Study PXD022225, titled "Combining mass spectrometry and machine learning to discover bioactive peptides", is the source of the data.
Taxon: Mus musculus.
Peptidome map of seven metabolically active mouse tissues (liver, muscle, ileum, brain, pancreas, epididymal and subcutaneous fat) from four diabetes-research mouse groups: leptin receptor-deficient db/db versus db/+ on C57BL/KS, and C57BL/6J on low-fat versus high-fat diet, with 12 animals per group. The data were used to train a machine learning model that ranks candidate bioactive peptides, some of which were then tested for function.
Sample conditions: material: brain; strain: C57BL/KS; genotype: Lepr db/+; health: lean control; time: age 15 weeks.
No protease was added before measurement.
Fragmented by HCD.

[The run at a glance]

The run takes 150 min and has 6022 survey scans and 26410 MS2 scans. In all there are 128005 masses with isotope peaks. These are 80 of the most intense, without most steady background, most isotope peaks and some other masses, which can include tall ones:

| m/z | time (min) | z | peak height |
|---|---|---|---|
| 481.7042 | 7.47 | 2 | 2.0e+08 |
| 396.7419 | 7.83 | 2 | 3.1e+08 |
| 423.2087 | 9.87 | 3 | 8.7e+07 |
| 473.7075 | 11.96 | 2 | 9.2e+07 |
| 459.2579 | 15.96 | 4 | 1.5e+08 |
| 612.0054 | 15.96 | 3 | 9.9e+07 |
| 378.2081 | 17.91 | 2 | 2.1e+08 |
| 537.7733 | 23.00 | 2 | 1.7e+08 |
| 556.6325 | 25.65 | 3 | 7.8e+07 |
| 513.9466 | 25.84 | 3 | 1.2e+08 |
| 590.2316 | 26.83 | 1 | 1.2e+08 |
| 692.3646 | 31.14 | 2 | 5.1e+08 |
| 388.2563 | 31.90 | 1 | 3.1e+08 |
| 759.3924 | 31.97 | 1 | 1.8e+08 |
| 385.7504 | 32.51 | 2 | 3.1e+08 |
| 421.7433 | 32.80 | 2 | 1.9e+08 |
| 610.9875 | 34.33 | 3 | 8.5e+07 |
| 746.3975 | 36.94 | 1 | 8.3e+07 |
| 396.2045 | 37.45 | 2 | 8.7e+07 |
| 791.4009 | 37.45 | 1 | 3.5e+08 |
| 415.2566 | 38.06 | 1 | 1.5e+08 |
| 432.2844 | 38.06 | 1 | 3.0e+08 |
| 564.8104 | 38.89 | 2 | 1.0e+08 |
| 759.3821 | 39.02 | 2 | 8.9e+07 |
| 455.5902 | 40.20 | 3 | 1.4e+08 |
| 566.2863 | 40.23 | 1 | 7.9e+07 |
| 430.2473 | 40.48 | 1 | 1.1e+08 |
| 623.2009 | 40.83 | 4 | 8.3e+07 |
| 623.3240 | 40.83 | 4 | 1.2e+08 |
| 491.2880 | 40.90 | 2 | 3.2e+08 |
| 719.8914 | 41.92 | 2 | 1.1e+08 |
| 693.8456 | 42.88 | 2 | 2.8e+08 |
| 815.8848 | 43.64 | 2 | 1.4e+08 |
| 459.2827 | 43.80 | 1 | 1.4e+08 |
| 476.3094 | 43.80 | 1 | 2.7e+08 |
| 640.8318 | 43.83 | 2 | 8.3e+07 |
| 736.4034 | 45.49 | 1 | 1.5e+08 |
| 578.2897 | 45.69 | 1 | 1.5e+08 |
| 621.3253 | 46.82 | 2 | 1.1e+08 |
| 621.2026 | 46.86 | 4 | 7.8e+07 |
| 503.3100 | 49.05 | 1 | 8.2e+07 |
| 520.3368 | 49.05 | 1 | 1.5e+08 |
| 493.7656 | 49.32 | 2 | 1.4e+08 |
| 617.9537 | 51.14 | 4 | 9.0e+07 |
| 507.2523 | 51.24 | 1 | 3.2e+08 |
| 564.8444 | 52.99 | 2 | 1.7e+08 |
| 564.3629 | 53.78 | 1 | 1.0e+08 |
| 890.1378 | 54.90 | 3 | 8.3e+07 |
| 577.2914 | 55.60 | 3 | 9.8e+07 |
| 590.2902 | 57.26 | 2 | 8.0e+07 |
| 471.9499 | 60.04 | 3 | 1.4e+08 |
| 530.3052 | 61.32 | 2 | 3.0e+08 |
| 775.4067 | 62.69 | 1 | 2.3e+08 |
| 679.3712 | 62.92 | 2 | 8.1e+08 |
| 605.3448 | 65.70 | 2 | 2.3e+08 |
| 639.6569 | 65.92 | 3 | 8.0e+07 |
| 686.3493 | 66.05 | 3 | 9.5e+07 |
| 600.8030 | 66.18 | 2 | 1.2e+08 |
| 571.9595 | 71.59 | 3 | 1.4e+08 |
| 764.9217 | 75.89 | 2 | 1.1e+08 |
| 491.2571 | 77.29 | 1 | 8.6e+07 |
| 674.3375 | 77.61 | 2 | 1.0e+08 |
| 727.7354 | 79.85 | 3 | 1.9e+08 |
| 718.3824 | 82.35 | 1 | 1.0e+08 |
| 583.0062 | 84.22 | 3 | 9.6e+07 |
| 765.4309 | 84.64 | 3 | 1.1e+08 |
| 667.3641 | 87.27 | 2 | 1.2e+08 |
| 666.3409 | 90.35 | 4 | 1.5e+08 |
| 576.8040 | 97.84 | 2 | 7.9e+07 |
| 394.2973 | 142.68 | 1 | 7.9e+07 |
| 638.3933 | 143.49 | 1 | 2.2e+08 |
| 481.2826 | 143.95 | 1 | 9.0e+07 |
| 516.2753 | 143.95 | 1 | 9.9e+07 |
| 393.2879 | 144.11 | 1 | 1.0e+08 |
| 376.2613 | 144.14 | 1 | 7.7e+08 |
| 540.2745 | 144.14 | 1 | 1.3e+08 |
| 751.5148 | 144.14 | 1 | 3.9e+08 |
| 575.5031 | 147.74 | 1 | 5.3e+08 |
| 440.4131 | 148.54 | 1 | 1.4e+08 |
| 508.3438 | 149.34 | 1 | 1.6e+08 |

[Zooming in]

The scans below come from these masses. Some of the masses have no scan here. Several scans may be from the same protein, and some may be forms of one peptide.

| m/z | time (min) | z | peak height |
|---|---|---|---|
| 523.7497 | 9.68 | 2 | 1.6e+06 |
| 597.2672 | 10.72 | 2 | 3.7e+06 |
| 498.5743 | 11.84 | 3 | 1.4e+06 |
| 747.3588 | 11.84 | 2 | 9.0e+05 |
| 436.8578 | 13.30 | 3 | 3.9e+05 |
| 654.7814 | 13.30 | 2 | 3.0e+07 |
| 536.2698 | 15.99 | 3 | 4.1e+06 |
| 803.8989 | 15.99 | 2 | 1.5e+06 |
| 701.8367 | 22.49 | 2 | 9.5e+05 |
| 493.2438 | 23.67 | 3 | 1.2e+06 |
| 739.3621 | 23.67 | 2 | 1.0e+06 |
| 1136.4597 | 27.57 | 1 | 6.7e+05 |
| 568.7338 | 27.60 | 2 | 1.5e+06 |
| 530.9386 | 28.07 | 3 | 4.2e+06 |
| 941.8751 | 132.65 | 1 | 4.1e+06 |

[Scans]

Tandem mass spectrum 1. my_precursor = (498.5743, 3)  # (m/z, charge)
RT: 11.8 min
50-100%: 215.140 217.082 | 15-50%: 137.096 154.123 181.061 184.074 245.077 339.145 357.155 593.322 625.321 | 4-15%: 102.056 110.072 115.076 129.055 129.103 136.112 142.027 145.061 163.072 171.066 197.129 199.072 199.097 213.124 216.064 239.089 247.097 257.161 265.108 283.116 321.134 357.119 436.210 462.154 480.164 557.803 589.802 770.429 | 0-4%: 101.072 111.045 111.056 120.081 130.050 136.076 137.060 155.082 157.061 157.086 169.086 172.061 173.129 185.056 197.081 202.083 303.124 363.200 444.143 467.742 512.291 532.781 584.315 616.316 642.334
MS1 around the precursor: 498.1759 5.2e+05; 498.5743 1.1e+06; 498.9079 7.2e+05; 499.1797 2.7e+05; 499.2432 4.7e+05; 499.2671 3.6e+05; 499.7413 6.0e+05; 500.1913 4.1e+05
Fragment annotation: 163.072 = y2, 532.781 = y10++, 589.802 = y11++, 625.321 = y12++, 245.077 = b2, 145.061 = y2-H2O, 202.083 = y3-H2O, 557.803 = y11-CH4SO++, 593.322 = y12-CH4SO++, 616.316 = y12-H2O++, 217.082 = a2, 101.072 = imm. Q, 102.056 = imm. E
Peptide matches:
#1 DEANQRATKM(ox)LGSG: highly likely
Source protein: Synaptosomal-associated protein 25 (Snap25, P60879)

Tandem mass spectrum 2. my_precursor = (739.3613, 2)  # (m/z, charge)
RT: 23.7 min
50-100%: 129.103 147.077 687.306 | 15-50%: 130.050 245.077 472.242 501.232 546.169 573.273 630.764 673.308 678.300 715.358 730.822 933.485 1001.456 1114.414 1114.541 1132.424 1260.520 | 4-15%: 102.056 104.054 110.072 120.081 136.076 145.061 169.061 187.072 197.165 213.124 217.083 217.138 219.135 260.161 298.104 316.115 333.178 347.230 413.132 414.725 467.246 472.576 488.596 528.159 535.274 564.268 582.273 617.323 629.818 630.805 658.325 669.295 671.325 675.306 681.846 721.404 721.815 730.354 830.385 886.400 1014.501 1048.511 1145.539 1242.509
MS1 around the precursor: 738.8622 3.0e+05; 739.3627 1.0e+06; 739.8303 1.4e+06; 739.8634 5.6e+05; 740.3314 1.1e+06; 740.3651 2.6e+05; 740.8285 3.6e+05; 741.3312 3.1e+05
Fragment annotation: 333.178 = y4, 617.323 = y12++, 681.846 = y13++, 245.077 = b2, 316.115 = b3, 886.400 = b8, 1014.501 = b9, 1145.539 = b10, 573.273 = b10++, 629.818 = b11++, 658.325 = b12++, 145.061 = y2-H2O, 298.104 = b3-H2O, 413.132 = b4-NH3, 564.268 = b10-H2O++, 217.083 = a2, 730.354 = parent-H2O++, 102.056 = imm. E, 104.054 = imm. M
Peptide matches:
#1 DEANQRATKMLGSG: almost certain
Source protein: Synaptosomal-associated protein 25 (Snap25, P60879)
Likely also present: EGEDDPDRSMKLS, charge 2, m/z 739.83; its peaks: 187.072 = b2, 219.135 = y2, 347.230 = y3, 546.169 = b5, 721.404 = y6, 933.485 = y8, 1048.511 = y9, 1132.424 = b10, 1260.520 = b11

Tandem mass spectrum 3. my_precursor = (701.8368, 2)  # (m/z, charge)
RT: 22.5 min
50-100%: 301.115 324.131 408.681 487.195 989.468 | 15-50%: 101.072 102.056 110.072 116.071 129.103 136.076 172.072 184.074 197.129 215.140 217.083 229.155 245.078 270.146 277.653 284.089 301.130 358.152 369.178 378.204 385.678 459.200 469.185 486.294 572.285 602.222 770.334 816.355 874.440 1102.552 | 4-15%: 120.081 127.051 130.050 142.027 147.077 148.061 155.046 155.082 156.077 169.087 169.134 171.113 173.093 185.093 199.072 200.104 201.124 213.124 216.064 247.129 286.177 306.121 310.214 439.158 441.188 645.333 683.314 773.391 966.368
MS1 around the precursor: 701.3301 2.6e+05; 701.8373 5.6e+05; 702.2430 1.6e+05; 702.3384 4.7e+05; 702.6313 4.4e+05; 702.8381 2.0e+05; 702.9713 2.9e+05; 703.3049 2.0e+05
Fragment annotation: 247.129 = y2, 645.333 = y5, 773.391 = y6, 874.440 = y7, 989.468 = y8, 1102.552 = y9, 172.072 = b2, 301.115 = b3, 155.046 = b2-NH3, 284.089 = b3-NH3, 101.072 = imm. Q, 102.056 = imm. E
Peptide matches:
#1 GNEIDTQNRQID: almost certain
Source protein: Synaptosomal-associated protein 25 (Snap25, P60879)

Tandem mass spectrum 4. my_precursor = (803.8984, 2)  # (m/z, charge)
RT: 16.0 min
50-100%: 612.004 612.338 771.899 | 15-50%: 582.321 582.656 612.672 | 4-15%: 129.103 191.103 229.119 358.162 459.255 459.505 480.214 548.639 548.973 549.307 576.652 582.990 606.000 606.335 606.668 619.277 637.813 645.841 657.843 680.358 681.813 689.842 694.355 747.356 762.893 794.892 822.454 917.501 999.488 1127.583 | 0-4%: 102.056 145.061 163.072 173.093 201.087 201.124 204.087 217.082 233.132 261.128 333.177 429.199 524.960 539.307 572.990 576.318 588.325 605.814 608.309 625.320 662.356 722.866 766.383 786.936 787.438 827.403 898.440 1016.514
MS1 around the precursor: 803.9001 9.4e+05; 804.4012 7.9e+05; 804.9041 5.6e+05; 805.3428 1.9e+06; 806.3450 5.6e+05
Relative to scan 1, this peptide measures about 113.08 Da heavier. Shared peaks include scan 1's y2 and y12++. Shifted by that mass: that scan's b2 to 358.162 (b3 here).
Fragment annotation: 163.072 = y2, 333.177 = y4, 480.214 = y5, 608.309 = y6, 625.320 = y12++, 689.842 = y13++, 747.356 = y14++, 229.119 = b2, 358.162 = b3, 429.199 = b4, 827.403 = b7, 898.440 = b8, 999.488 = b9, 1127.583 = b10, 637.813 = b11++, 694.355 = b12++, 722.866 = b13++, 766.383 = b14++, 145.061 = y2-H2O, 657.843 = y13-CH4SO++, 201.124 = a2, 771.899 = parent-CH4SO++, 794.892 = parent-H2O++, 102.056 = imm. E
Peptide matches:
#1 IDEANQRATKM(ox)LGSG: almost certain
Source protein: Synaptosomal-associated protein 25 (Snap25, P60879)

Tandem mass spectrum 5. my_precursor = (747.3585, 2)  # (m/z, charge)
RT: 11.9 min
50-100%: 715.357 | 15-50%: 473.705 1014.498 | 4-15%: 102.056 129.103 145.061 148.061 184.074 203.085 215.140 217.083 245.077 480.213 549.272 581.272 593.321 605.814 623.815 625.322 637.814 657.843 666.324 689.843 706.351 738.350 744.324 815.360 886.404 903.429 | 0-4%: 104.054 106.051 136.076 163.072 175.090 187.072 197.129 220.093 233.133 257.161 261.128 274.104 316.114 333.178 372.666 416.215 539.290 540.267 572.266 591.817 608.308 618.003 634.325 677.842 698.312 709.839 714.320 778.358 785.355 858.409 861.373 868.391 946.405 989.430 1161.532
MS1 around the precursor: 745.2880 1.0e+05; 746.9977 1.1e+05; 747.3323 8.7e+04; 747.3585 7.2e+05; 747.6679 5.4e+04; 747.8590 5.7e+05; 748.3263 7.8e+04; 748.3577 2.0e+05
Same neutral mass as scan 1, in a different charge state and at about the same time. The peaks in common include scan 1's b2, y2 and y12++.
Fragment annotation: 163.072 = y2, 220.093 = y3, 333.178 = y4, 480.213 = y5, 608.308 = y6, 625.322 = y12++, 689.843 = y13++, 245.077 = b2, 316.114 = b3, 714.320 = b6, 785.355 = b7, 886.404 = b8, 1014.498 = b9, 1161.532 = b10, 581.272 = b10++, 637.814 = b11++, 666.324 = b12++, 709.839 = b13++, 145.061 = y2-H2O, 416.215 = y5-CH4SO, 593.321 = y12-CH4SO++, 657.843 = y13-CH4SO++, 868.391 = b8-H2O, 572.266 = b10-H2O++, 217.083 = a2, 858.409 = a8, 715.357 = parent-CH4SO++, 738.350 = parent-H2O++, 102.056 = imm. E, 104.054 = imm. M
Peptide matches:
#1 DEANQRATKM(ox)LGSG: almost certain
Source protein: Synaptosomal-associated protein 25 (Snap25, P60879)

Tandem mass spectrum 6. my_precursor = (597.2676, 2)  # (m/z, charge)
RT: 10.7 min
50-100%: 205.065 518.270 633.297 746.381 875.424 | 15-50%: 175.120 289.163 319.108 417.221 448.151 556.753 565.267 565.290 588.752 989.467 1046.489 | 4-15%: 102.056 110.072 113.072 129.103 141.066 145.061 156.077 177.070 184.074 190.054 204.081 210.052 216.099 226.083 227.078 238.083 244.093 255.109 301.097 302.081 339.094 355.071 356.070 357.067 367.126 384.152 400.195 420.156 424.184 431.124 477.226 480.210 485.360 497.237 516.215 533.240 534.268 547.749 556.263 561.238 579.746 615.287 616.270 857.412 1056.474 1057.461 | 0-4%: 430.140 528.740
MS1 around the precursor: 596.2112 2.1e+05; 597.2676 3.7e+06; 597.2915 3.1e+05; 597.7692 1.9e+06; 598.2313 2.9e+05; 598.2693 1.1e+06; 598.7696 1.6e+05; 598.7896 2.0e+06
Fragment annotation: 175.120 = y1, 289.163 = y2, 417.221 = y3, 518.270 = y4, 633.297 = y5, 746.381 = y6, 875.424 = y7, 989.467 = y8, 1046.489 = y9, 205.065 = b2, 319.108 = b3, 448.151 = b4, 561.238 = b5, 400.195 = y3-NH3, 615.287 = y5-H2O, 616.270 = y5-NH3, 857.412 = y7-H2O, 141.066 = b2-CH4SO, 255.109 = b3-CH4SO, 301.097 = b3-H2O, 302.081 = b3-NH3, 384.152 = b4-CH4SO, 430.140 = b4-H2O, 431.124 = b4-NH3, 497.237 = b5-CH4SO, 177.070 = a2, 420.156 = a4, 533.240 = a5, 565.267 = parent-CH4SO++, 588.752 = parent-NH3++, 216.099 = internal-NE-CO, 226.083 = internal-NE-H2O, 244.093 = internal-NE, 102.056 = imm. E
Peptide matches:
#1 M(ox)GNEIDTQNR: almost certain
Source protein: Synaptosomal-associated protein 25 (Snap25, P60879)

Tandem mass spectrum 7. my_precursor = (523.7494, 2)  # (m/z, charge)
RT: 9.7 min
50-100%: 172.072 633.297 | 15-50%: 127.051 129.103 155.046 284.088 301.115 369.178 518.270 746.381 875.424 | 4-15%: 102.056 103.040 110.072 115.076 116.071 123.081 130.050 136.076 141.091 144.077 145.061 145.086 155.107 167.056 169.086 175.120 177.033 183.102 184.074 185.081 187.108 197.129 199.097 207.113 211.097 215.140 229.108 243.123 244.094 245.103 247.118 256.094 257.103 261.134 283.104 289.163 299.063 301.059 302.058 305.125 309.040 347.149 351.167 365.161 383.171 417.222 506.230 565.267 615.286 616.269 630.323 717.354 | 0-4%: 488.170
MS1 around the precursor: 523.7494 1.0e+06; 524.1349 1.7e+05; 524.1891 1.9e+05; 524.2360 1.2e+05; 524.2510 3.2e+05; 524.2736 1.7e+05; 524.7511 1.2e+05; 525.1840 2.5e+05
Relative to scan 3, this peptide measures about 356.17 Da lighter. Recurring here: that scan's b2 and b3. Shifted by that mass: that scan's y5 to 289.163 (y2 here), y6 to 417.222 (y3 here), y7 to 518.270 (y4 here), y8 to 633.297 (y5 here), y9 to 746.381 (y6 here).
Fragment annotation: 175.120 = y1, 289.163 = y2, 417.222 = y3, 518.270 = y4, 633.297 = y5, 746.381 = y6, 875.424 = y7, 172.072 = b2, 301.115 = b3, 615.286 = y5-H2O, 616.269 = y5-NH3, 155.046 = b2-NH3, 283.104 = b3-H2O, 284.088 = b3-NH3, 144.077 = a2, 244.094 = internal-NE, 102.056 = imm. E
Peptide matches:
#1 GNEIDTQNR: almost certain
Source protein: Synaptosomal-associated protein 25 (Snap25, P60879)

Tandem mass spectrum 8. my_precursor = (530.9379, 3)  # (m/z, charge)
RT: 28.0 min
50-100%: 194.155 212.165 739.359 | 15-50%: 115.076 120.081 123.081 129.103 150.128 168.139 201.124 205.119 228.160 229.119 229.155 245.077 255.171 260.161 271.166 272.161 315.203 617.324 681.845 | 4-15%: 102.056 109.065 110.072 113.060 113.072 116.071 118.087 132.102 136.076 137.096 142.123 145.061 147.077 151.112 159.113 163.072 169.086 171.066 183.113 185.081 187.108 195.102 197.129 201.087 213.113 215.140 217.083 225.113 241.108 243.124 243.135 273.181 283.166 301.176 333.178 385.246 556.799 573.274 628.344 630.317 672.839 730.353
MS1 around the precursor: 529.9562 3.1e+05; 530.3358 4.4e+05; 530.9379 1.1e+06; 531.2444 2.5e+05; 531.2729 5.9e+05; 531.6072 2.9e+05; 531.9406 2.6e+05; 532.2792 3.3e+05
Compared with scan 4, the neutral mass is about 15.99 Da lighter. Recurring here: scan 4's b2, y2 and y4. Moved by the same mass, divided by the ion's charge: scan 4's y12++ to 617.324, y13++ to 681.845, y14++ to 739.359.
Fragment annotation: 163.072 = y2, 333.178 = y4, 617.324 = y12++, 681.845 = y13++, 739.359 = y14++, 229.119 = b2, 145.061 = y2-H2O, 672.839 = y13-H2O++, 730.353 = y14-H2O++, 201.124 = a2, 102.056 = imm. E
Peptide matches:
#1 IDEANQRATKMLGSG: highly likely
Source protein: Synaptosomal-associated protein 25 (Snap25, P60879)

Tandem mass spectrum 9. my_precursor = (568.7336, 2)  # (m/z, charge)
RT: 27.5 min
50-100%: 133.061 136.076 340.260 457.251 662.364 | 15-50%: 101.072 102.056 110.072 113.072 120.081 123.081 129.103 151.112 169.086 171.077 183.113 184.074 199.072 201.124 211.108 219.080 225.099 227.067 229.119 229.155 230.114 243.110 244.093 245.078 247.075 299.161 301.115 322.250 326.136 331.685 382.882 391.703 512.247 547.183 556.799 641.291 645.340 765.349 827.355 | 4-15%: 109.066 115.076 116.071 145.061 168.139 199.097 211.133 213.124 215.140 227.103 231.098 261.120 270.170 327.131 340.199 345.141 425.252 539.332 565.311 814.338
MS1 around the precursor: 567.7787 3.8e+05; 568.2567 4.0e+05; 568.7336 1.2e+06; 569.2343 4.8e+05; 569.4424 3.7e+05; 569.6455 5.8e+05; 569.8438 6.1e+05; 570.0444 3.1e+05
Fragment annotation: 133.061 = y1, 261.120 = y2, 247.075 = b2, 547.183 = b5, 243.110 = y2-H2O, 244.093 = y2-NH3, 345.141 = y3-NH3, 219.080 = a2, 101.072 = imm. Q, 102.056 = imm. E
Peptide matches:
#1 DMGNEIDTQN: highly likely
Source protein: Synaptosomal-associated protein 25 (Snap25, P60879)

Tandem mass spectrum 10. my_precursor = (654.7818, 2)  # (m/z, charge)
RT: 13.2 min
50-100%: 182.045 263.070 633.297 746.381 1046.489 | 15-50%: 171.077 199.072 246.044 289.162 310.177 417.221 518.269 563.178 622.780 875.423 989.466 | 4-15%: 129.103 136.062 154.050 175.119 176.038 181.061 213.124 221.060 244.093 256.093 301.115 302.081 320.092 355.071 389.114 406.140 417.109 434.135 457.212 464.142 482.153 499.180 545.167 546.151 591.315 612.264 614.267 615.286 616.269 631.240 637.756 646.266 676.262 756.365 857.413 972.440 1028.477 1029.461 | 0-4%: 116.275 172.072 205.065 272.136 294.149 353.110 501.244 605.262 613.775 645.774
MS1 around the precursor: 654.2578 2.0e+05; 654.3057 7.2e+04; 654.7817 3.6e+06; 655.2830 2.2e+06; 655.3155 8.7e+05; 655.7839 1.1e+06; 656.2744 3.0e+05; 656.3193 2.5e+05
Compared with scan 6, the neutral mass is about 115.03 Da heavier. The peaks in common include scan 6's y2, y3, y4, y5, y6, y7, y8 and y9. Moved by the same mass: scan 6's b2 to 320.092 (b3 here), b3 to 434.135 (b4 here), b4 to 563.178 (b5 here), b5 to 676.262 (b6 here).
Fragment annotation: 175.119 = y1, 289.162 = y2, 417.221 = y3, 518.269 = y4, 633.297 = y5, 746.381 = y6, 875.423 = y7, 989.466 = y8, 1046.489 = y9, 263.070 = b2, 320.092 = b3, 434.135 = b4, 563.178 = b5, 676.262 = b6, 272.136 = y2-NH3, 501.244 = y4-NH3, 615.286 = y5-H2O, 616.269 = y5-NH3, 857.413 = y7-H2O, 972.440 = y8-NH3, 1028.477 = y9-H2O, 1029.461 = y9-NH3, 199.072 = b2-CH4SO, 256.093 = b3-CH4SO, 302.081 = b3-H2O, 417.109 = b4-NH3, 499.180 = b5-CH4SO, 545.167 = b5-H2O, 546.151 = b5-NH3, 612.264 = b6-CH4SO, 406.140 = a4, 622.780 = parent-CH4SO++, 645.774 = parent-H2O++, 646.266 = parent-NH3++, 172.072 = internal-GN, 205.065 = internal-M(ox)G, 244.093 = internal-NE, 301.115 = internal-GNE
Peptide matches:
#1 DM(ox)GNEIDTQNR: almost certain
Source protein: Synaptosomal-associated protein 25 (Snap25, P60879)

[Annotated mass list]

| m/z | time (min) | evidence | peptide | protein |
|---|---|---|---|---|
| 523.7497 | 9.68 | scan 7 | GNEIDTQNR | Snap25 |
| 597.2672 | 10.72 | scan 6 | M(ox)GNEIDTQNR | Snap25 |
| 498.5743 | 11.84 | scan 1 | DEANQRATKM(ox)LGSG | Snap25 |
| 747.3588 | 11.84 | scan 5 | DEANQRATKM(ox)LGSG | Snap25 |
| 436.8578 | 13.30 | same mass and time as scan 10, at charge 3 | DM(ox)GNEIDTQNR | Snap25 |
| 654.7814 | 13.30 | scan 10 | DM(ox)GNEIDTQNR | Snap25 |
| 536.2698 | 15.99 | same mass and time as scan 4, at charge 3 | IDEANQRATKM(ox)LGSG | Snap25 |
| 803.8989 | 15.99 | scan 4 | IDEANQRATKM(ox)LGSG | Snap25 |
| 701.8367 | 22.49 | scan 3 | GNEIDTQNRQID | Snap25 |
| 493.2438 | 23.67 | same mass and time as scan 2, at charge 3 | DEANQRATKMLGSG | Snap25 |
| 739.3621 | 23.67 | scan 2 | DEANQRATKMLGSG | Snap25 |
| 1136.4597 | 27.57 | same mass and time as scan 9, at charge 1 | DMGNEIDTQN | Snap25 |
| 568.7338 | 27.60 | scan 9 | DMGNEIDTQN | Snap25 |
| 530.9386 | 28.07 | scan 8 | IDEANQRATKMLGSG | Snap25 |
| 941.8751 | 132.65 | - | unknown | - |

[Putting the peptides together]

- Scans 1, 2, 3, 4, 5, 6, 7, 8, 9 and 10: 7 peptides of Synaptosomal-associated protein 25 (Snap25, P60879). These scans cover residues 166-179 and 192-206 of its 206 residues.